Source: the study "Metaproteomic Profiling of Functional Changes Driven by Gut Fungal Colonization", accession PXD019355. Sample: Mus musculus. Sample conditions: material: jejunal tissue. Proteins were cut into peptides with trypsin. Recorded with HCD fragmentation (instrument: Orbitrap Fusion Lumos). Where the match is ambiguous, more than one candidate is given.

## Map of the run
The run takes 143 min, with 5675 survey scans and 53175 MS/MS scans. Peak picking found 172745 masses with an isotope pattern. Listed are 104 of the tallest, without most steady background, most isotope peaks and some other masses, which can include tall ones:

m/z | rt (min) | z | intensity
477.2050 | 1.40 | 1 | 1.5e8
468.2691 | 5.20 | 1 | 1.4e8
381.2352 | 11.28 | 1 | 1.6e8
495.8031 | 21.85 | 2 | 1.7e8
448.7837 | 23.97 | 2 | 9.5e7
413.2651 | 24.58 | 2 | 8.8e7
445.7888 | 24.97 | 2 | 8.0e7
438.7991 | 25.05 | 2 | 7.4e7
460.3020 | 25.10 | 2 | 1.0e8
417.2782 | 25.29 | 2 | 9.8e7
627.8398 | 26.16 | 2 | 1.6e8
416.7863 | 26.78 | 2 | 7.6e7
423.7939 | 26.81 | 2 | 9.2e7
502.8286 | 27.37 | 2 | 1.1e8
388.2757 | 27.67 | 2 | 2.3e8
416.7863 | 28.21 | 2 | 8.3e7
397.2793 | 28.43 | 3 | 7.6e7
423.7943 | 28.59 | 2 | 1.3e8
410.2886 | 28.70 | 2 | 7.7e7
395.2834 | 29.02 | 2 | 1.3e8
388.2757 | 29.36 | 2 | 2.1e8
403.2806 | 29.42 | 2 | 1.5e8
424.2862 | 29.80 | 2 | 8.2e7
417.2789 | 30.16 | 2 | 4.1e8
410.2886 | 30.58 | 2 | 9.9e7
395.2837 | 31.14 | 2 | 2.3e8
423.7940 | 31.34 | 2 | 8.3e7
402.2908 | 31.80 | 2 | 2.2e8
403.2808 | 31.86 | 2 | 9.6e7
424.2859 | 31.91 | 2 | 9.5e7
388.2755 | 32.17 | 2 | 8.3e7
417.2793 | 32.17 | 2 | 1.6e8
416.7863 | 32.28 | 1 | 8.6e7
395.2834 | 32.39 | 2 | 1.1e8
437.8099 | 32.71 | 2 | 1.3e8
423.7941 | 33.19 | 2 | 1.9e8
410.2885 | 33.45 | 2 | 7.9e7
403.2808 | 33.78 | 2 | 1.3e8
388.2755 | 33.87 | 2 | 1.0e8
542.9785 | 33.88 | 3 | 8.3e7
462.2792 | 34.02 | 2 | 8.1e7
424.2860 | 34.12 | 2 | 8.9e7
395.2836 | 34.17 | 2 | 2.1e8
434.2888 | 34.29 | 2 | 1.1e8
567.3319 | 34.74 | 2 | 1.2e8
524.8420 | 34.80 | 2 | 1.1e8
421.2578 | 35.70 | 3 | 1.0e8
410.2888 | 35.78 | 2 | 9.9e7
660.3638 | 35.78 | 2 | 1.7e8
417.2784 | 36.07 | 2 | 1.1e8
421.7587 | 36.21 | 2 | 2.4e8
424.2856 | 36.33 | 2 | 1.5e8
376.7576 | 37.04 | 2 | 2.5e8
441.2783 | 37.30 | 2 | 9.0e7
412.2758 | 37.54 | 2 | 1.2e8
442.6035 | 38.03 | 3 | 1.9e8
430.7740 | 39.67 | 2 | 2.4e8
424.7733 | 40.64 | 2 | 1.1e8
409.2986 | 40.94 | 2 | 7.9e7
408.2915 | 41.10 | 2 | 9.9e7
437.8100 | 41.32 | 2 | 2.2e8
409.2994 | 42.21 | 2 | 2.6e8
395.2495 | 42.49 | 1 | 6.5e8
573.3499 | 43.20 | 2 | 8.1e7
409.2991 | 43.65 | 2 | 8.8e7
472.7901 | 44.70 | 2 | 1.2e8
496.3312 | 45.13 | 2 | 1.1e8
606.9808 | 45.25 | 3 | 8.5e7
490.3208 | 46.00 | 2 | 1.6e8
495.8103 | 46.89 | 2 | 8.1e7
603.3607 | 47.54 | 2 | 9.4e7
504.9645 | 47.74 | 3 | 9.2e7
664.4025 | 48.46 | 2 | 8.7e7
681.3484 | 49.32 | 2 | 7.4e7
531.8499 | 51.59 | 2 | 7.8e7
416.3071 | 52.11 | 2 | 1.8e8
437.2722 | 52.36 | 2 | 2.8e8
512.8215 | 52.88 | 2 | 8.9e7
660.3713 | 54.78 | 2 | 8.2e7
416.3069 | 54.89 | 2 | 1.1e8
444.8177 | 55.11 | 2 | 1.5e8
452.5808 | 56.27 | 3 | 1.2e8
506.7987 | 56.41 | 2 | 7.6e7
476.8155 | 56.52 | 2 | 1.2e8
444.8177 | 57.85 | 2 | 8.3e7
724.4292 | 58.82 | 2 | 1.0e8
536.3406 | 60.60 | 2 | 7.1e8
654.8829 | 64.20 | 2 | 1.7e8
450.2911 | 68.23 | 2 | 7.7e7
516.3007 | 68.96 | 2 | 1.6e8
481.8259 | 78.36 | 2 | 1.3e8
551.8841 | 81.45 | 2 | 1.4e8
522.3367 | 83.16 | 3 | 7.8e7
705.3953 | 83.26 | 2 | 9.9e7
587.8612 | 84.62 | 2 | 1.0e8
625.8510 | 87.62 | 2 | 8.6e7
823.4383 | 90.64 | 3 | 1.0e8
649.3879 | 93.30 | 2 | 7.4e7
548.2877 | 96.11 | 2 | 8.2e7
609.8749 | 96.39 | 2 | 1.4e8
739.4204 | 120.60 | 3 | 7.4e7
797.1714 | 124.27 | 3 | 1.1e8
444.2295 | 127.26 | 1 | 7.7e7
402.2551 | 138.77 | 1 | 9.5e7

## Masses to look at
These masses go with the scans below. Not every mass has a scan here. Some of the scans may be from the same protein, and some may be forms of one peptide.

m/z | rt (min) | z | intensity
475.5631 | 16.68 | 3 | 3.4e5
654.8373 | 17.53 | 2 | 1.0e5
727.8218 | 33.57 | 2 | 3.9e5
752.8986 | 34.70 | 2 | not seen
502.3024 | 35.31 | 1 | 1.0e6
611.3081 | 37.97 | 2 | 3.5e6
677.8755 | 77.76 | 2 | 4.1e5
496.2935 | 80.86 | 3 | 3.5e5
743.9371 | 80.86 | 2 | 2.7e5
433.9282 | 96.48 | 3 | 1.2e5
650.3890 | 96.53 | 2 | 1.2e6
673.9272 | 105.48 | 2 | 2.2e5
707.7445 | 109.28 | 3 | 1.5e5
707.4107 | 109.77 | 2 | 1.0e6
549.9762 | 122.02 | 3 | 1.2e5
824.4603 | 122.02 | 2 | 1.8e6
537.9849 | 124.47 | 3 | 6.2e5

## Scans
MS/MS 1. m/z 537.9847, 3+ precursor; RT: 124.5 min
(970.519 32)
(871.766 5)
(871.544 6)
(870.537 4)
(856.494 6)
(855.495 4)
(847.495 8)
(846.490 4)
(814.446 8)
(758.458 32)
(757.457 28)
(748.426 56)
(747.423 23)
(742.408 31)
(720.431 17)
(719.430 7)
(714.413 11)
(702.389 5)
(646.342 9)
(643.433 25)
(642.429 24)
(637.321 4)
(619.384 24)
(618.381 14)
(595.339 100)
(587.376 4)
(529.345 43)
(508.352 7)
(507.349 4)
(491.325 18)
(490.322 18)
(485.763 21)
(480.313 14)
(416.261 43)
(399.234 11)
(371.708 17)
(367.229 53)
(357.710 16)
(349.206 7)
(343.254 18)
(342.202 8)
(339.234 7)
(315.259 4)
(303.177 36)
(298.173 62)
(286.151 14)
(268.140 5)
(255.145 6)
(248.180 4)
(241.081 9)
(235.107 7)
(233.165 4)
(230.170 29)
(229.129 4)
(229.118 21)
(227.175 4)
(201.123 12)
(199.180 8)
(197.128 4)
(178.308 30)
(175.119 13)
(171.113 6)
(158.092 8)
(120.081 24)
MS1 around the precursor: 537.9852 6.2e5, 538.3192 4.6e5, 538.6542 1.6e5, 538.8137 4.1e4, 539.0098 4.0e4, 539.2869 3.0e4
First choice: [TMT6plex]-HLDFLDILLGAR
Estimated confidence: almost certain, 99%
Protein: Cytochrome P450 4B1 (Cyp4b1, Q64462)
Peaks accounted for:
(970.519 32) (b6)
(871.766 5) (?)
(871.544 6) (?)
(870.537 4) (y8)
(856.494 6) (?)
(855.495 4) (b5)
(847.495 8) (?)
(846.490 4) (?)
(814.446 8) (?)
(758.458 32) (?)
(757.457 28) (y7)
(748.426 56) (?)
(747.423 23) (?)
(742.408 31) (b4)
(720.431 17) (?)
(719.430 7) (?)
(714.413 11) (a4)
(702.389 5) (?)
(646.342 9) (?)
(643.433 25) (?)
(642.429 24) (y6)
(637.321 4) (?)
(619.384 24) (?)
(618.381 14) (?)
(595.339 100) (b3)
(587.376 4) (?)
(529.345 43) (y5)
(508.352 7) (?)
(507.349 4) (?)
(491.325 18) (?)
(490.322 18) (?)
(485.763 21) (b6(2+))
(480.313 14) (b2)
(416.261 43) (y4)
(399.234 11) (y4-NH3)
(371.708 17) (b4(2+))
(367.229 53) (b1)
(357.710 16) (?)
(349.206 7) (?)
(343.254 18) (?)
(342.202 8) (int. LDI)
(339.234 7) (a1)
(315.259 4) (?)
(303.177 36) (y3)
(298.173 62) (b3(2+))
(286.151 14) (y3-NH3)
(268.140 5) (?)
(255.145 6) (?)
(248.180 4) (?)
(241.081 9) (?)
(235.107 7) (?)
(233.165 4) (?)
(230.170 29) (whole tag)
(229.129 4) (y2-NH3)
(229.118 21) (int. LD)
(227.175 4) (int. IL)
(201.123 12) (int. LD-CO)
(199.180 8) (int. IL-CO)
(197.128 4) (?)
(178.308 30) (?)
(175.119 13) (y1)
(171.113 6) (int. LG)
(158.092 8) (y1-NH3)
(120.081 24) (Imm-F)

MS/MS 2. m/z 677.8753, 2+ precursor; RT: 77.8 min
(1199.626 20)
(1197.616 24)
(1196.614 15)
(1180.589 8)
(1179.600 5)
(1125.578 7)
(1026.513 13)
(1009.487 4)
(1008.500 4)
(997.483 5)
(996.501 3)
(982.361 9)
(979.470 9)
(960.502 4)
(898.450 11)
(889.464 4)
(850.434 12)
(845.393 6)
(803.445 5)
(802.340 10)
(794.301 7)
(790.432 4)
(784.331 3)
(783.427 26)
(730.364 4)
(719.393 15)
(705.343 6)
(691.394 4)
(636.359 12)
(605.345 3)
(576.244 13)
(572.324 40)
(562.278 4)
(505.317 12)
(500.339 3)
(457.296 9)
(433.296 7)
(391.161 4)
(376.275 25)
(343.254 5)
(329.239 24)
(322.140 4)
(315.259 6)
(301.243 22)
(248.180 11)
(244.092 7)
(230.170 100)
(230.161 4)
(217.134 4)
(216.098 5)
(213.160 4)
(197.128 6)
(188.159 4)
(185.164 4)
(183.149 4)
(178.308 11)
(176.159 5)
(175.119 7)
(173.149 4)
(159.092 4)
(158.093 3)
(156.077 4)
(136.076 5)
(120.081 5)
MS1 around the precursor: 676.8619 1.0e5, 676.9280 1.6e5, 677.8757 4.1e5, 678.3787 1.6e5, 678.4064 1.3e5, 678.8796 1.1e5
First choice: [TMT6plex]-VQDFMEK[TMT6plex]
Estimated confidence: almost certain, 99%
Protein: Phospholipase B-like 1 (Plbd1, Q8VCI0)
Peaks accounted for:
(1199.626 20) (?)
(1197.616 24) (?)
(1196.614 15) (?)
(1180.589 8) (?)
(1179.600 5) (?)
(1125.578 7) (?)
(1026.513 13) (y6)
(1009.487 4) (y6-NH3)
(1008.500 4) (y6-H2O)
(997.483 5) (?)
(996.501 3) (?)
(982.361 9) (?)
(979.470 9) (b6)
(960.502 4) (?)
(898.450 11) (y5)
(889.464 4) (?)
(850.434 12) (b5)
(845.393 6) (?)
(803.445 5) (?)
(802.340 10) (?)
(794.301 7) (?)
(790.432 4) (?)
(784.331 3) (?)
(783.427 26) (y4)
(730.364 4) (?)
(719.393 15) (b4)
(705.343 6) (?)
(691.394 4) (a4)
(636.359 12) (y3)
(605.345 3) (?)
(576.244 13) (?)
(572.324 40) (b3)
(562.278 4) (?)
(505.317 12) (y2)
(500.339 3) (?)
(457.296 9) (b2)
(433.296 7) (?)
(391.161 4) (int. QDF)
(376.275 25) (y1)
(343.254 5) (?)
(329.239 24) (b1)
(322.140 4) (?)
(315.259 6) (?)
(301.243 22) (a1)
(248.180 11) (?)
(244.092 7) (?)
(230.170 100) (whole tag)
(230.161 4) (?)
(217.134 4) (?)
(216.098 5) (?)
(213.160 4) (?)
(197.128 6) (?)
(188.159 4) (?)
(185.164 4) (?)
(183.149 4) (?)
(178.308 11) (?)
(176.159 5) (?)
(175.119 7) (?)
(173.149 4) (?)
(159.092 4) (?)
(158.093 3) (?)
(156.077 4) (?)
(136.076 5) (?)
(120.081 5) (Imm-F)

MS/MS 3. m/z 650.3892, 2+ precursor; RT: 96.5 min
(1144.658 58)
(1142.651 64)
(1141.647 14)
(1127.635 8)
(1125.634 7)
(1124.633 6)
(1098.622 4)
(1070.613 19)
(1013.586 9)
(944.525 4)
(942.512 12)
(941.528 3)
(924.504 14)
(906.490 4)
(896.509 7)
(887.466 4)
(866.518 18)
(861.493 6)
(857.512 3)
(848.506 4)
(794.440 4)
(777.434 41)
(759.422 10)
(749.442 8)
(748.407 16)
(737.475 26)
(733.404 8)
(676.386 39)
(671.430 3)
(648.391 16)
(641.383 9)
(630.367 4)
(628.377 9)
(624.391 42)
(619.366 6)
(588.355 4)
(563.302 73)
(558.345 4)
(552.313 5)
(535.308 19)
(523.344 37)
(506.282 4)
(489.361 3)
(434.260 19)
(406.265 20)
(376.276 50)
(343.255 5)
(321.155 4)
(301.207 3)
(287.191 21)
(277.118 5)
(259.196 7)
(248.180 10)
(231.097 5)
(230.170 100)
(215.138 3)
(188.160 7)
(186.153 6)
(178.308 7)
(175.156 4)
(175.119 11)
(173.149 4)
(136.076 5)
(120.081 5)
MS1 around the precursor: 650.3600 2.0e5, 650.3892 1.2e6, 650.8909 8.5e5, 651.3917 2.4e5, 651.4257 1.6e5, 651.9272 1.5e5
First choice: [TMT6plex]-GFELTFK[TMT6plex]
Estimated confidence: almost certain, 99%
Protein: Dolichyl-diphosphooligosaccharide--protein glycosyltransferase 48 kDa subunit (Ddost, O54734)
Peaks accounted for:
(1144.658 58) (?)
(1142.651 64) (?)
(1141.647 14) (?)
(1127.635 8) (?)
(1125.634 7) (?)
(1124.633 6) (?)
(1098.622 4) (?)
(1070.613 19) (?)
(1013.586 9) (y6)
(944.525 4) (?)
(942.512 12) (?)
(941.528 3) (?)
(924.504 14) (b6)
(906.490 4) (b6-H2O)
(896.509 7) (a6)
(887.466 4) (?)
(866.518 18) (y5)
(861.493 6) (?)
(857.512 3) (?)
(848.506 4) (y5-H2O)
(794.440 4) (?)
(777.434 41) (b5)
(759.422 10) (b5-H2O)
(749.442 8) (a5)
(748.407 16) (?)
(737.475 26) (y4)
(733.404 8) (?)
(676.386 39) (b4)
(671.430 3) (?)
(648.391 16) (a4)
(641.383 9) (precursor-H2O(2+))
(630.367 4) (?)
(628.377 9) (?)
(624.391 42) (y3)
(619.366 6) (?)
(588.355 4) (?)
(563.302 73) (b3)
(558.345 4) (?)
(552.313 5) (?)
(535.308 19) (a3)
(523.344 37) (y2)
(506.282 4) (?)
(489.361 3) (?)
(434.260 19) (b2)
(406.265 20) (a2)
(376.276 50) (y1)
(343.255 5) (?)
(321.155 4) (?)
(301.207 3) (?)
(287.191 21) (b1)
(277.118 5) (int. FE)
(259.196 7) (a1)
(248.180 10) (?)
(231.097 5) (?)
(230.170 100) (whole tag)
(215.138 3) (int. LT)
(188.160 7) (?)
(186.153 6) (?)
(178.308 7) (?)
(175.156 4) (?)
(175.119 11) (?)
(173.149 4) (?)
(136.076 5) (?)
(120.081 5) (Imm-F)

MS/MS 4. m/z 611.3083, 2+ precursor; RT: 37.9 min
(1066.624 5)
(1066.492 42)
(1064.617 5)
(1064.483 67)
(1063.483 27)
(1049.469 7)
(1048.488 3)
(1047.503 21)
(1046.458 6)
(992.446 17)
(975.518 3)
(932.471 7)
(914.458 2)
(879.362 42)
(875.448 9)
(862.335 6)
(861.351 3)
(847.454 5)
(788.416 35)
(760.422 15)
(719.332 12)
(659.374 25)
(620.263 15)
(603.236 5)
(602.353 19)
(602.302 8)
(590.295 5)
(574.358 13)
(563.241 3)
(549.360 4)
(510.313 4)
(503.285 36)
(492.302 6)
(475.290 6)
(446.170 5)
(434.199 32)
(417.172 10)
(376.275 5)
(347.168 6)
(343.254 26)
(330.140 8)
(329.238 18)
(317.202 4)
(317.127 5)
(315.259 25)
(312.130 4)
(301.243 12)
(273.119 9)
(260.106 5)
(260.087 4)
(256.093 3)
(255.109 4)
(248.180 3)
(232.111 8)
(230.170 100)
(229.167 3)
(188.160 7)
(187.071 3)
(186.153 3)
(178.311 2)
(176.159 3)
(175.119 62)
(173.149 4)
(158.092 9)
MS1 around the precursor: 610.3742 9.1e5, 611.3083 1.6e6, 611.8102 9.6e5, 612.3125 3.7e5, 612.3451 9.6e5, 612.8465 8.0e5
First choice: [TMT6plex]-IC[Carbamidomethyl]VGESGDR
Estimated confidence: almost certain, 99%
Protein: Large ribosomal subunit protein uL5 (Rpl11, Q9CXW4)
Peaks accounted for:
(1066.624 5) (?)
(1066.492 42) (?)
(1064.617 5) (?)
(1064.483 67) (?)
(1063.483 27) (?)
(1049.469 7) (?)
(1048.488 3) (?)
(1047.503 21) (b8)
(1046.458 6) (?)
(992.446 17) (?)
(975.518 3) (?)
(932.471 7) (b7)
(914.458 2) (b7-H2O)
(879.362 42) (y8)
(875.448 9) (b6)
(862.335 6) (y8-NH3)
(861.351 3) (y8-H2O)
(847.454 5) (a6)
(788.416 35) (b5)
(760.422 15) (a5)
(719.332 12) (y7)
(659.374 25) (b4)
(620.263 15) (y6)
(603.236 5) (y6-NH3)
(602.353 19) (b3)
(602.302 8) (precursor-H2O(2+))
(590.295 5) (?)
(574.358 13) (a3)
(563.241 3) (y5)
(549.360 4) (?)
(510.313 4) (?)
(503.285 36) (b2)
(492.302 6) (?)
(475.290 6) (a2)
(446.170 5) (int. C[Carbamidomethyl]VGE)
(434.199 32) (y4)
(417.172 10) (y4-NH3)
(376.275 5) (?)
(347.168 6) (y3)
(343.254 26) (b1)
(330.140 8) (y3-NH3)
(329.238 18) (?)
(317.202 4) (?)
(317.127 5) (int. C[Carbamidomethyl]VG)
(315.259 25) (a1)
(312.130 4) (?)
(301.243 12) (?)
(273.119 9) (y2-NH3)
(260.106 5) (int. C[Carbamidomethyl]V)
(260.087 4) (int. SGD)
(256.093 3) (?)
(255.109 4) (?)
(248.180 3) (?)
(232.111 8) (int. C[Carbamidomethyl]V-CO)
(230.170 100) (whole tag)
(229.167 3) (?)
(188.160 7) (?)
(187.071 3) (int. GE)
(186.153 3) (?)
(178.311 2) (?)
(176.159 3) (?)
(175.119 62) (y1)
(173.149 4) (?)
(158.092 9) (y1-NH3)

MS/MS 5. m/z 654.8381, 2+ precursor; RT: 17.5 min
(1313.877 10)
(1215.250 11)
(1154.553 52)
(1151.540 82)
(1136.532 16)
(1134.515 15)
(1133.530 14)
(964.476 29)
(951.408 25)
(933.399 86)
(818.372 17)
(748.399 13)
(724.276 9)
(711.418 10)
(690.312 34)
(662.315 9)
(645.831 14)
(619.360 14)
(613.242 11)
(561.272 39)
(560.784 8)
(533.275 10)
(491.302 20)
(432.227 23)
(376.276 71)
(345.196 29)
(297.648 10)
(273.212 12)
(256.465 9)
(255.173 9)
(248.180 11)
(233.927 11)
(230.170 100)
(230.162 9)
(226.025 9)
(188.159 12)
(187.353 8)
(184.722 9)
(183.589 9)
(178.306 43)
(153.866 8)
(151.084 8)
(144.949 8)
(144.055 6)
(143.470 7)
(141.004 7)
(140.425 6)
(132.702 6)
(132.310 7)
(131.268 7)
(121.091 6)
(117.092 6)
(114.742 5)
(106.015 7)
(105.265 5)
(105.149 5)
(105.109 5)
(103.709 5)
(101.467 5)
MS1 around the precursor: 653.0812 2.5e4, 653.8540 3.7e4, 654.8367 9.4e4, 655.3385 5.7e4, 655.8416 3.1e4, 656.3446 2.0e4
First choice: [TMT6plex]-DSEEQDK[TMT6plex]
Estimated confidence: almost certain, 99%
Protein: DNA polymerase epsilon subunit 3 (Pole3, Q9JKP7)
Peaks accounted for:
(1313.877 10) (?)
(1215.250 11) (?)
(1154.553 52) (?)
(1151.540 82) (?)
(1136.532 16) (?)
(1134.515 15) (?)
(1133.530 14) (?)
(964.476 29) (y6)
(951.408 25) (?)
(933.399 86) (b6)
(818.372 17) (b5)
(748.399 13) (y4)
(724.276 9) (?)
(711.418 10) (?)
(690.312 34) (b4)
(662.315 9) (a4)
(645.831 14) (precursor-H2O(2+))
(619.360 14) (y3)
(613.242 11) (?)
(561.272 39) (b3)
(560.784 8) (?)
(533.275 10) (a3)
(491.302 20) (y2)
(432.227 23) (b2)
(376.276 71) (y1)
(345.196 29) (b1)
(297.648 10) (?)
(273.212 12) (?)
(256.465 9) (?)
(255.173 9) (?)
(248.180 11) (?)
(233.927 11) (?)
(230.170 100) (whole tag)
(230.162 9) (?)
(226.025 9) (?)
(188.159 12) (?)
(187.353 8) (?)
(184.722 9) (?)
(183.589 9) (?)
(178.306 43) (?)
(153.866 8) (?)
(151.084 8) (?)
(144.949 8) (?)
(144.055 6) (?)
(143.470 7) (?)
(141.004 7) (?)
(140.425 6) (?)
(132.702 6) (?)
(132.310 7) (?)
(131.268 7) (?)
(121.091 6) (?)
(117.092 6) (?)
(114.742 5) (?)
(106.015 7) (?)
(105.265 5) (?)
(105.149 5) (?)
(105.109 5) (?)
(103.709 5) (?)
(101.467 5) (?)

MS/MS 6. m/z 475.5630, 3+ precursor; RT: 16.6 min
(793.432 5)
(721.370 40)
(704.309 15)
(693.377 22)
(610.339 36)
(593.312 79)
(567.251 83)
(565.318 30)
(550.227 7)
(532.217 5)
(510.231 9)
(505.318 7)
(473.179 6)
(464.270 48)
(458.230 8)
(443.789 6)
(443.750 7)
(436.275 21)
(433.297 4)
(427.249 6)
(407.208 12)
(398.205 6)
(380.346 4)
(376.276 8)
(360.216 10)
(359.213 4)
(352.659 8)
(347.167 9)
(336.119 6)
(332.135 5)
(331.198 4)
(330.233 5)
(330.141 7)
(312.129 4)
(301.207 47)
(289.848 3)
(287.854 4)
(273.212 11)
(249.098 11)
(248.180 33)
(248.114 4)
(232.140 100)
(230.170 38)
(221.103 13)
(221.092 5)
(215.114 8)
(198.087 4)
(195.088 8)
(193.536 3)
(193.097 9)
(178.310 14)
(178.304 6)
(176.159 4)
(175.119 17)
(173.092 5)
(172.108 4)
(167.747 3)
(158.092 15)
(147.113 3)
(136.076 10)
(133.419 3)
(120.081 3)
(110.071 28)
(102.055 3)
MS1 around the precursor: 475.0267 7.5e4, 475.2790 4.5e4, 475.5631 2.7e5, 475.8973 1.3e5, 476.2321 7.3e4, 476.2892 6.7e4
First choice: [TMT6plex]-AYEQHGYDGR
Estimated confidence: almost certain, 99%
Protein: H-2 class I histocompatibility antigen, TLA(B) alpha chain (H2-T3, Q05A75)
Peaks accounted for:
(793.432 5) (?)
(721.370 40) (b4)
(704.309 15) (y6)
(693.377 22) (a4)
(610.339 36) (?)
(593.312 79) (b3)
(567.251 83) (y5)
(565.318 30) (a3)
(550.227 7) (y5-NH3)
(532.217 5) (?)
(510.231 9) (y4)
(505.318 7) (?)
(473.179 6) (int. HGYD)
(464.270 48) (b2)
(458.230 8) (b6(2+))
(443.789 6) (?)
(443.750 7) (?)
(436.275 21) (a2)
(433.297 4) (?)
(427.249 6) (?)
(407.208 12) (?)
(398.205 6) (?)
(380.346 4) (?)
(376.276 8) (?)
(360.216 10) (?)
(359.213 4) (?)
(352.659 8) (y6(2+))
(347.167 9) (y3)
(336.119 6) (int. GYD)
(332.135 5) (?)
(331.198 4) (?)
(330.233 5) (?)
(330.141 7) (y3-NH3)
(312.129 4) (?)
(301.207 47) (b1)
(289.848 3) (?)
(287.854 4) (?)
(273.212 11) (a1)
(249.098 11) (?)
(248.180 33) (?)
(248.114 4) (?)
(232.140 100) (y2)
(230.170 38) (whole tag)
(221.103 13) (?)
(221.092 5) (int. GY)
(215.114 8) (y2-NH3)
(198.087 4) (?)
(195.088 8) (int. HG)
(193.536 3) (?)
(193.097 9) (int. GY-CO)
(178.310 14) (?)
(178.304 6) (?)
(176.159 4) (?)
(175.119 17) (y1)
(173.092 5) (?)
(172.108 4) (?)
(167.747 3) (?)
(158.092 15) (y1-NH3)
(147.113 3) (?)
(136.076 10) (Imm-Y)
(133.419 3) (?)
(120.081 3) (?)
(110.071 28) (Imm-H)
(102.055 3) (Imm-E)

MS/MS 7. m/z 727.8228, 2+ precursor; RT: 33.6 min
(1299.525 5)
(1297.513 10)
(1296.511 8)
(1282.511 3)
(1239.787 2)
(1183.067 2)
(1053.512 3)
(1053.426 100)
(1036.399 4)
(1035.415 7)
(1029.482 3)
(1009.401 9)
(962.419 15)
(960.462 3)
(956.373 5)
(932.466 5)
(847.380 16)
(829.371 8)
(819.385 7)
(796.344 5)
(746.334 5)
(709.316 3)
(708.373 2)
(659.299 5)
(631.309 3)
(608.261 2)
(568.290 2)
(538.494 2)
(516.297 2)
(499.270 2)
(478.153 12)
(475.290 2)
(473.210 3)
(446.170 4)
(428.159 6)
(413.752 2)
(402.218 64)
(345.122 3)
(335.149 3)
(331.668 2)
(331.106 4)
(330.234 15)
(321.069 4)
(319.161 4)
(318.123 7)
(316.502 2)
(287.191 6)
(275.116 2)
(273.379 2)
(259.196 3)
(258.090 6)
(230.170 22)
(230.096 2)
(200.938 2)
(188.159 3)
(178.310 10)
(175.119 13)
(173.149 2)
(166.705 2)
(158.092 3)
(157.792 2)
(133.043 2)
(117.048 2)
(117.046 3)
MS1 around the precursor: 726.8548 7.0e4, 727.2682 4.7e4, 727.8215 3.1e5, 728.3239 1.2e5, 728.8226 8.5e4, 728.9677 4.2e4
First choice: [TMT6plex]-GDPC[Carbamidomethyl]STIC[Carbamidomethyl]C[Carbamidomethyl]R
Estimated confidence: almost certain, 99%
Protein: Phospholipase B-like 1 (Plbd1, Q8VCI0)
Peaks accounted for:
(1299.525 5) (?)
(1297.513 10) (?)
(1296.511 8) (?)
(1282.511 3) (?)
(1239.787 2) (?)
(1183.067 2) (?)
(1053.512 3) (?)
(1053.426 100) (y8)
(1036.399 4) (y8-NH3)
(1035.415 7) (y8-H2O)
(1029.482 3) (?)
(1009.401 9) (?)
(962.419 15) (?)
(960.462 3) (b7)
(956.373 5) (y7)
(932.466 5) (a7)
(847.380 16) (b6)
(829.371 8) (b6-H2O)
(819.385 7) (a6)
(796.344 5) (y6)
(746.334 5) (b5)
(709.316 3) (y5)
(708.373 2) (?)
(659.299 5) (b4)
(631.309 3) (a4)
(608.261 2) (y4)
(568.290 2) (?)
(538.494 2) (?)
(516.297 2) (?)
(499.270 2) (b3)
(478.153 12) (y3-NH3)
(475.290 2) (?)
(473.210 3) (?)
(446.170 4) (int. PC[Carbamidomethyl]ST)
(428.159 6) (?)
(413.752 2) (?)
(402.218 64) (b2)
(345.122 3) (int. PC[Carbamidomethyl]S)
(335.149 3) (y2)
(331.668 2) (?)
(331.106 4) (?)
(330.234 15) (?)
(321.069 4) (int. C[Carbamidomethyl]C[Carbamidomethyl])
(319.161 4) (?)
(318.123 7) (y2-NH3)
(316.502 2) (?)
(287.191 6) (b1)
(275.116 2) (?)
(273.379 2) (?)
(259.196 3) (a1)
(258.090 6) (int. PC[Carbamidomethyl])
(230.170 22) (whole tag)
(230.096 2) (int. PC[Carbamidomethyl]-CO)
(200.938 2) (?)
(188.159 3) (?)
(178.310 10) (?)
(175.119 13) (y1)
(173.149 2) (?)
(166.705 2) (?)
(158.092 3) (y1-NH3)
(157.792 2) (?)
(133.043 2) (Imm-C(cam))
(117.048 2) (?)
(117.046 3) (?)

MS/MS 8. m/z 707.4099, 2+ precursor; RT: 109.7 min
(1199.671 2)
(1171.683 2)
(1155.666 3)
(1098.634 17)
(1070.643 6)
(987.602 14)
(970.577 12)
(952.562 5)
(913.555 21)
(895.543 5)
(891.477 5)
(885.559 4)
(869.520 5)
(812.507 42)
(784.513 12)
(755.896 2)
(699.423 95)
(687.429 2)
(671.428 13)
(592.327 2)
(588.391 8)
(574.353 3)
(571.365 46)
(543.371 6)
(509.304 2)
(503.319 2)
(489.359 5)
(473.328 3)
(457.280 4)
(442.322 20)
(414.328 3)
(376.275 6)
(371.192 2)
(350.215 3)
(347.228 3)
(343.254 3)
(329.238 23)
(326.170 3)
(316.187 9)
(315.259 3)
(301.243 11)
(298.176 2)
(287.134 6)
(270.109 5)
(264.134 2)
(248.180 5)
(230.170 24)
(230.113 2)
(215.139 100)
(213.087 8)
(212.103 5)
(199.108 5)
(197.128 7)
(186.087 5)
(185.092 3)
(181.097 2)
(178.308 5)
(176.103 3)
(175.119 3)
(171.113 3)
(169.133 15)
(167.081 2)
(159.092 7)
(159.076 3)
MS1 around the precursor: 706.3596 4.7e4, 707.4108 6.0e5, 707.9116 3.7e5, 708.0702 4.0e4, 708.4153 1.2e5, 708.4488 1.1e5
First choice: [TMT6plex]-VLEQLTGQTPV
Estimated confidence: almost certain, 99%
Protein: Large ribosomal subunit protein uL5 (Rpl11, Q9CXW4)
Peaks accounted for:
(1199.671 2) (b9)
(1171.683 2) (a9)
(1155.666 3) (?)
(1098.634 17) (b8)
(1070.643 6) (a8)
(987.602 14) (?)
(970.577 12) (b7)
(952.562 5) (b7-H2O)
(913.555 21) (b6)
(895.543 5) (b6-H2O)
(891.477 5) (?)
(885.559 4) (a6)
(869.520 5) (?)
(812.507 42) (b5)
(784.513 12) (a5)
(755.896 2) (?)
(699.423 95) (b4)
(687.429 2) (?)
(671.428 13) (a4)
(592.327 2) (?)
(588.391 8) (?)
(574.353 3) (?)
(571.365 46) (b3)
(543.371 6) (a3)
(509.304 2) (?)
(503.319 2) (?)
(489.359 5) (?)
(473.328 3) (?)
(457.280 4) (?)
(442.322 20) (b2)
(414.328 3) (a2)
(376.275 6) (?)
(371.192 2) (int. LEQ)
(350.215 3) (?)
(347.228 3) (?)
(343.254 3) (?)
(329.238 23) (b1)
(326.170 3) (?)
(316.187 9) (y3)
(315.259 3) (?)
(301.243 11) (a1)
(298.176 2) (y3-H2O)
(287.134 6) (int. TGQ)
(270.109 5) (?)
(264.134 2) (?)
(248.180 5) (?)
(230.170 24) (whole tag)
(230.113 2) (int. QT)
(215.139 100) (y2)
(213.087 8) (?)
(212.103 5) (int. QT-H2O)
(199.108 5) (int. TP)
(197.128 7) (y2-H2O)
(186.087 5) (int. GQ)
(185.092 3) (?)
(181.097 2) (int. TP-H2O)
(178.308 5) (?)
(176.103 3) (?)
(175.119 3) (?)
(171.113 3) (int. TP-CO)
(169.133 15) (?)
(167.081 2) (?)
(159.092 7) (?)
(159.076 3) (int. TG)

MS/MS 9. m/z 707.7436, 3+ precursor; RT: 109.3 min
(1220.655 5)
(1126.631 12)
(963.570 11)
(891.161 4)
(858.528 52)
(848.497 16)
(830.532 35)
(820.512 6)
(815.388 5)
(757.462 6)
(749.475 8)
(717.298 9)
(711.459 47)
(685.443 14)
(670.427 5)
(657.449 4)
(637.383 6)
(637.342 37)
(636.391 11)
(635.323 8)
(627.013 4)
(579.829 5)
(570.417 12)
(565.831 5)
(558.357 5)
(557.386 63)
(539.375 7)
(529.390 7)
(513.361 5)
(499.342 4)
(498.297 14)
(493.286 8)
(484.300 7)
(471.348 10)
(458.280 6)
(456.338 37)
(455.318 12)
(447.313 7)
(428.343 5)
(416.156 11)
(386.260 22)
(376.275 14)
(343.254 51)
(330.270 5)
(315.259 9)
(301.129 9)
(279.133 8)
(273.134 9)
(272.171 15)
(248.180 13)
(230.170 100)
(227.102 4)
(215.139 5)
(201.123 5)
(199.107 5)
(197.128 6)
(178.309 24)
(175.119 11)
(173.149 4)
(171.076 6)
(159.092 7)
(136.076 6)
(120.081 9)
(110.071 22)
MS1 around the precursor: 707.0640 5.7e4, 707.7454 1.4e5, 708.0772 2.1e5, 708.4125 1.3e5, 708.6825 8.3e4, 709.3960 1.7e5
First choice: [TMT6plex]-LLTPGFHYDVLK[TMT6plex]PY
Estimated confidence: almost certain, 99%
Protein: Cytochrome P450 4B1 (Cyp4b1, Q64462)
Peaks accounted for:
(1220.655 5) (?)
(1126.631 12) (y7)
(963.570 11) (y6)
(891.161 4) (?)
(858.528 52) (b6)
(848.497 16) (?)
(830.532 35) (a6)
(820.512 6) (?)
(815.388 5) (?)
(757.462 6) (?)
(749.475 8) (y4)
(717.298 9) (int. PGFHYD)
(711.459 47) (b5)
(685.443 14) (int. DVLK[TMT6plex])
(670.427 5) (?)
(657.449 4) (?)
(637.383 6) (?)
(637.342 37) (b9(2+))
(636.391 11) (y3)
(635.323 8) (?)
(627.013 4) (?)
(579.829 5) (b8(2+))
(570.417 12) (int. VLK[TMT6plex])
(565.831 5) (?)
(558.357 5) (?)
(557.386 63) (b3)
(539.375 7) (b3-H2O)
(529.390 7) (a3)
(513.361 5) (?)
(499.342 4) (?)
(498.297 14) (b7(2+))
(493.286 8) (?)
(484.300 7) (?)
(471.348 10) (int. LK[TMT6plex])
(458.280 6) (?)
(456.338 37) (b2)
(455.318 12) (int. K[TMT6plex]P)
(447.313 7) (?)
(428.343 5) (a2)
(416.156 11) (int. HYD)
(386.260 22) (?)
(376.275 14) (?)
(343.254 51) (b1)
(330.270 5) (?)
(315.259 9) (a1)
(301.129 9) (int. HY)
(279.133 8) (y2)
(273.134 9) (int. HY-CO)
(272.171 15) (?)
(248.180 13) (?)
(230.170 100) (whole tag)
(227.102 4) (?)
(215.139 5) (int. LT)
(201.123 5) (?)
(199.107 5) (int. TP)
(197.128 6) (int. LT-H2O)
(178.309 24) (?)
(175.119 11) (?)
(173.149 4) (?)
(171.076 6) (?)
(159.092 7) (?)
(136.076 6) (Imm-Y)
(120.081 9) (Imm-F)
(110.071 22) (Imm-H)

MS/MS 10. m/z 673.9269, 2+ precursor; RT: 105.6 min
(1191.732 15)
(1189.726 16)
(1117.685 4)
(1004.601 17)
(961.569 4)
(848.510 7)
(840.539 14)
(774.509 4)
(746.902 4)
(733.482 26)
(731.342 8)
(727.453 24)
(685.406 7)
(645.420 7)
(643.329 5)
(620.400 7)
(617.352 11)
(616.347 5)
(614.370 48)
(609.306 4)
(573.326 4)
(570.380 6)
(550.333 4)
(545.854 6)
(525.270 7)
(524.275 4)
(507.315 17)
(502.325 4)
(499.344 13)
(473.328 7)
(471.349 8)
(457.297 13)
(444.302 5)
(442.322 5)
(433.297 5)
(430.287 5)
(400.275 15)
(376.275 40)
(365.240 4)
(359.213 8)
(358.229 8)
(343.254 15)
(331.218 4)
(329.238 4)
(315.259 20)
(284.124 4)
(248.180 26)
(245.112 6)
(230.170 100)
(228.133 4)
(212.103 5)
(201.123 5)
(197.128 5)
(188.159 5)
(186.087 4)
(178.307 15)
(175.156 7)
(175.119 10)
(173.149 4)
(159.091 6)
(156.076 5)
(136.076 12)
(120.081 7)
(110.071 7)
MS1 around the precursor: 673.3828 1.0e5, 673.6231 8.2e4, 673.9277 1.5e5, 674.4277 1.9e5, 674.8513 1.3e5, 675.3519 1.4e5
First choice: [TMT6plex]-IGVDLIMK[TMT6plex]
Estimated confidence: almost certain, 99%
Protein: Eukaryotic translation initiation factor 3 subunit F (Eif3f, Q9DCH4)
Peaks accounted for:
(1191.732 15) (?)
(1189.726 16) (?)
(1117.685 4) (?)
(1004.601 17) (y7)
(961.569 4) (?)
(848.510 7) (y5)
(840.539 14) (b6)
(774.509 4) (?)
(746.902 4) (?)
(733.482 26) (y4)
(731.342 8) (?)
(727.453 24) (b5)
(685.406 7) (?)
(645.420 7) (?)
(643.329 5) (?)
(620.400 7) (y3)
(617.352 11) (?)
(616.347 5) (?)
(614.370 48) (b4)
(609.306 4) (?)
(573.326 4) (?)
(570.380 6) (?)
(550.333 4) (?)
(545.854 6) (?)
(525.270 7) (?)
(524.275 4) (?)
(507.315 17) (y2)
(502.325 4) (?)
(499.344 13) (b3)
(473.328 7) (?)
(471.349 8) (a3)
(457.297 13) (?)
(444.302 5) (?)
(442.322 5) (?)
(433.297 5) (?)
(430.287 5) (?)
(400.275 15) (b2)
(376.275 40) (y1)
(365.240 4) (?)
(359.213 8) (?)
(358.229 8) (?)
(343.254 15) (b1)
(331.218 4) (?)
(329.238 4) (?)
(315.259 20) (a1)
(284.124 4) (?)
(248.180 26) (?)
(245.112 6) (?)
(230.170 100) (whole tag)
(228.133 4) (?)
(212.103 5) (?)
(201.123 5) (?)
(197.128 5) (?)
(188.159 5) (?)
(186.087 4) (?)
(178.307 15) (?)
(175.156 7) (?)
(175.119 10) (?)
(173.149 4) (?)
(159.091 6) (?)
(156.076 5) (?)
(136.076 12) (?)
(120.081 7) (?)
(110.071 7) (?)

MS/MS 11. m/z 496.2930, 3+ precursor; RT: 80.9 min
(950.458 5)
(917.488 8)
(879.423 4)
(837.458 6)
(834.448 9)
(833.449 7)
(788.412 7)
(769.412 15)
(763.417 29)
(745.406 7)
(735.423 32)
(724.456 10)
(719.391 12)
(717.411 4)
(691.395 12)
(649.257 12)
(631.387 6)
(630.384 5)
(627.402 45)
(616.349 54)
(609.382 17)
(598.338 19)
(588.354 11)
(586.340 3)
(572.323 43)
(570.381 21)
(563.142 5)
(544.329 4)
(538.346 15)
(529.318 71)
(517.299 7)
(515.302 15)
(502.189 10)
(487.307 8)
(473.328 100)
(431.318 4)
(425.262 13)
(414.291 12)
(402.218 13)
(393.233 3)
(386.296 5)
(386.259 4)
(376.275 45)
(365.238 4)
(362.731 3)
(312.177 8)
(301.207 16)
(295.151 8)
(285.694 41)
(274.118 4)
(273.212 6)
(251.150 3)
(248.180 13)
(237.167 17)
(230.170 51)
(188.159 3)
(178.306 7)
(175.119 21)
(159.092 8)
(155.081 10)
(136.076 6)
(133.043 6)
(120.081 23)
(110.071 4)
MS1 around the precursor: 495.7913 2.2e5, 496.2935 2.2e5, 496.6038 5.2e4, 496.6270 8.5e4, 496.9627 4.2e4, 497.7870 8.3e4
First choice: [TMT6plex]-ALDSFPGPPK[TMT6plex]
Estimated confidence: almost certain, 99%
Protein: Cytochrome P450 4B1 (Cyp4b1, Q64462)
Peaks accounted for:
(950.458 5) (?)
(917.488 8) (b7)
(879.423 4) (?)
(837.458 6) (?)
(834.448 9) (?)
(833.449 7) (?)
(788.412 7) (?)
(769.412 15) (?)
(763.417 29) (b5)
(745.406 7) (b5-H2O)
(735.423 32) (a5)
(724.456 10) (y5)
(719.391 12) (?)
(717.411 4) (?)
(691.395 12) (?)
(649.257 12) (?)
(631.387 6) (?)
(630.384 5) (?)
(627.402 45) (y4)
(616.349 54) (b4)
(609.382 17) (?)
(598.338 19) (b4-H2O)
(588.354 11) (a4)
(586.340 3) (?)
(572.323 43) (?)
(570.381 21) (y3)
(563.142 5) (?)
(544.329 4) (?)
(538.346 15) (?)
(529.318 71) (b3)
(517.299 7) (?)
(515.302 15) (?)
(502.189 10) (?)
(487.307 8) (?)
(473.328 100) (y2)
(431.318 4) (?)
(425.262 13) (?)
(414.291 12) (b2)
(402.218 13) (?)
(393.233 3) (?)
(386.296 5) (a2)
(386.259 4) (?)
(376.275 45) (y1)
(365.238 4) (?)
(362.731 3) (y5(2+))
(312.177 8) (?)
(301.207 16) (b1)
(295.151 8) (?)
(285.694 41) (y3(2+))
(274.118 4) (?)
(273.212 6) (a1)
(251.150 3) (?)
(248.180 13) (?)
(237.167 17) (y2(2+))
(230.170 51) (whole tag)
(188.159 3) (?)
(178.306 7) (?)
(175.119 21) (?)
(159.092 8) (?)
(155.081 10) (int. PG)
(136.076 6) (?)
(133.043 6) (?)
(120.081 23) (Imm-F)
(110.071 4) (?)

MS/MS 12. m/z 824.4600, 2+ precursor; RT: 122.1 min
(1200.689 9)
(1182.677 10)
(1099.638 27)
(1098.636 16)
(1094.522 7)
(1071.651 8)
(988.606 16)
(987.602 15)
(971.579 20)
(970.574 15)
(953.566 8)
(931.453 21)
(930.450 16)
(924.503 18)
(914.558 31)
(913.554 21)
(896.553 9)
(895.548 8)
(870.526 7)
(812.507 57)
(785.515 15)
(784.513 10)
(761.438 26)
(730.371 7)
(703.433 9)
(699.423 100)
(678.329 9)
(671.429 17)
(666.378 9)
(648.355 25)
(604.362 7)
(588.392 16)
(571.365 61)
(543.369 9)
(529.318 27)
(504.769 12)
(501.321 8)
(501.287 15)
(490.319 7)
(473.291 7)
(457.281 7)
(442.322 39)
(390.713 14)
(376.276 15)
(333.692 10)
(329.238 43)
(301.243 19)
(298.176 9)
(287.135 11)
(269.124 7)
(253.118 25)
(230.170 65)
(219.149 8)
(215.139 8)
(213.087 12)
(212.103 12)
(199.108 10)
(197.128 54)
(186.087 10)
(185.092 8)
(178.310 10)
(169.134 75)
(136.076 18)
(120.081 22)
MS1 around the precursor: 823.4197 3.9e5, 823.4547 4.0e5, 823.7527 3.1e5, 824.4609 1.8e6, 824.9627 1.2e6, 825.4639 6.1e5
Relative to scan 8, the neutral mass is about 234.10 Da heavier. Recurring here: scan 8's b1, b2, b3, b4, b5, b6, b7 and b8.
First choice: [TMT6plex]-VLEQLTGQTPVFS
Estimated confidence: almost certain, 99%
Protein: Large ribosomal subunit protein uL5 (Rpl11, Q9CXW4)
Peaks accounted for:
(1200.689 9) (?)
(1182.677 10) (?)
(1099.638 27) (?)
(1098.636 16) (b8)
(1094.522 7) (?)
(1071.651 8) (?)
(988.606 16) (?)
(987.602 15) (?)
(971.579 20) (?)
(970.574 15) (b7)
(953.566 8) (?)
(931.453 21) (?)
(930.450 16) (?)
(924.503 18) (?)
(914.558 31) (?)
(913.554 21) (b6)
(896.553 9) (b6-H2O+i)
(895.548 8) (b6-H2O)
(870.526 7) (?)
(812.507 57) (b5)
(785.515 15) (?)
(784.513 10) (a5)
(761.438 26) (?)
(730.371 7) (?)
(703.433 9) (?)
(699.423 100) (b4)
(678.329 9) (?)
(671.429 17) (a4)
(666.378 9) (?)
(648.355 25) (?)
(604.362 7) (?)
(588.392 16) (?)
(571.365 61) (b3)
(543.369 9) (a3)
(529.318 27) (?)
(504.769 12) (?)
(501.321 8) (?)
(501.287 15) (?)
(490.319 7) (?)
(473.291 7) (?)
(457.281 7) (?)
(442.322 39) (b2)
(390.713 14) (?)
(376.276 15) (?)
(333.692 10) (?)
(329.238 43) (b1)
(301.243 19) (a1)
(298.176 9) (int. TPV)
(287.135 11) (int. TGQ)
(269.124 7) (int. TGQ-H2O)
(253.118 25) (y2)
(230.170 65) (whole tag)
(219.149 8) (?)
(215.139 8) (?)
(213.087 12) (?)
(212.103 12) (?)
(199.108 10) (?)
(197.128 54) (?)
(186.087 10) (?)
(185.092 8) (?)
(178.310 10) (?)
(169.134 75) (?)
(136.076 18) (?)
(120.081 22) (Imm-F)

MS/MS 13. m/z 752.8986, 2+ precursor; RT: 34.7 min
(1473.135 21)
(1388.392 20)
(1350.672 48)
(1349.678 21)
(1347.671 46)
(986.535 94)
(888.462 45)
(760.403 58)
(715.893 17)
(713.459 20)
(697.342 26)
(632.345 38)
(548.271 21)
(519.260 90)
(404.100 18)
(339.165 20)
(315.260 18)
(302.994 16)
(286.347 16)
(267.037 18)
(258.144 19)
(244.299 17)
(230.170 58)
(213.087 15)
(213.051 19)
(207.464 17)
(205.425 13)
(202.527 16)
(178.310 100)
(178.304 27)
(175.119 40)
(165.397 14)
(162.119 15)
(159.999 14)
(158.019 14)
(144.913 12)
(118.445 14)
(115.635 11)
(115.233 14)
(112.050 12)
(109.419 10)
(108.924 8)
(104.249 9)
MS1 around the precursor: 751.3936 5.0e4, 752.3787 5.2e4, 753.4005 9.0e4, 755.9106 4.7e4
First choice: [TMT6plex]-SSDLQQVGGASAR
Estimated confidence: more likely than not, 75%
Protein: Eukaryotic translation initiation factor 3 subunit F (Eif3f, Q9DCH4), if the peptide is right
Peaks accounted for:
(1473.135 21) (?)
(1388.392 20) (?)
(1350.672 48) (?)
(1349.678 21) (?)
(1347.671 46) (?)
(986.535 94) (y10)
(888.462 45) (b6)
(760.403 58) (b5)
(715.893 17) (?)
(713.459 20) (?)
(697.342 26) (?)
(632.345 38) (b4)
(548.271 21) (?)
(519.260 90) (b3)
(404.100 18) (?)
(339.165 20) (?)
(315.260 18) (?)
(302.994 16) (?)
(286.347 16) (?)
(267.037 18) (?)
(258.144 19) (?)
(244.299 17) (?)
(230.170 58) (whole tag)
(213.087 15) (?)
(213.051 19) (?)
(207.464 17) (?)
(205.425 13) (?)
(202.527 16) (?)
(178.310 100) (?)
(178.304 27) (?)
(175.119 40) (y1)
(165.397 14) (?)
(162.119 15) (?)
(159.999 14) (?)
(158.019 14) (?)
(144.913 12) (?)
(118.445 14) (?)
(115.635 11) (?)
(115.233 14) (?)
(112.050 12) (?)
(109.419 10) (?)
(108.924 8) (?)
(104.249 9) (?)

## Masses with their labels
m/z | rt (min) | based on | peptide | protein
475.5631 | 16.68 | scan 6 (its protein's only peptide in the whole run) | [TMT6plex]-AYEQHGYDGR | H2-T3 (rests on one peptide)
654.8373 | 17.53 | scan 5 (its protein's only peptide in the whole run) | [TMT6plex]-DSEEQDK[TMT6plex] | Pole3 (rests on one peptide)
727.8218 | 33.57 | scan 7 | [TMT6plex]-GDPC[Carbamidomethyl]STIC[Carbamidomethyl]C[Carbamidomethyl]R | Plbd1
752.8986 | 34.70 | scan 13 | [TMT6plex]-SSDLQQVGGASAR (uncertain) | Eif3f, if the peptide is right
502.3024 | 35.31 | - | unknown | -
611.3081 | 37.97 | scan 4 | [TMT6plex]-IC[Carbamidomethyl]VGESGDR | Rpl11
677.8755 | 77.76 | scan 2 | [TMT6plex]-VQDFMEK[TMT6plex] | Plbd1
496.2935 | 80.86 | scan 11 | [TMT6plex]-ALDSFPGPPK[TMT6plex] | Cyp4b1
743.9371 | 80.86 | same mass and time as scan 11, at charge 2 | [TMT6plex]-ALDSFPGPPK[TMT6plex] | Cyp4b1
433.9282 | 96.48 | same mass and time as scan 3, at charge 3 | [TMT6plex]-GFELTFK[TMT6plex] | Ddost
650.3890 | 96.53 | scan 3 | [TMT6plex]-GFELTFK[TMT6plex] | Ddost
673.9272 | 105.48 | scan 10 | [TMT6plex]-IGVDLIMK[TMT6plex] | Eif3f
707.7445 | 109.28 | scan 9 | [TMT6plex]-LLTPGFHYDVLK[TMT6plex]PY | Cyp4b1
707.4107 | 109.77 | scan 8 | [TMT6plex]-VLEQLTGQTPV | Rpl11
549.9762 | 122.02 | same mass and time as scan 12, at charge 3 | [TMT6plex]-VLEQLTGQTPVFS | Rpl11
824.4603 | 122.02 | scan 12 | [TMT6plex]-VLEQLTGQTPVFS | Rpl11
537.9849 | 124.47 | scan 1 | [TMT6plex]-HLDFLDILLGAR | Cyp4b1

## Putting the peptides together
- Scans 1, 9 and 11: 3 peptides of Cytochrome P450 4B1 (Cyp4b1, Q64462). These scans cover residues 42-51, 140-153 and 282-293 of its 511 residues.
- Scans 2 and 7: 2 peptides of Phospholipase B-like 1 (Plbd1, Q8VCI0). These scans cover residues 136-142 and 468-477 of its 550 residues.
- Scans 4, 8 and 12: 3 peptides of Large ribosomal subunit protein uL5 (Rpl11, Q9CXW4). These scans cover residues 24-32 and 39-51 of its 178 residues.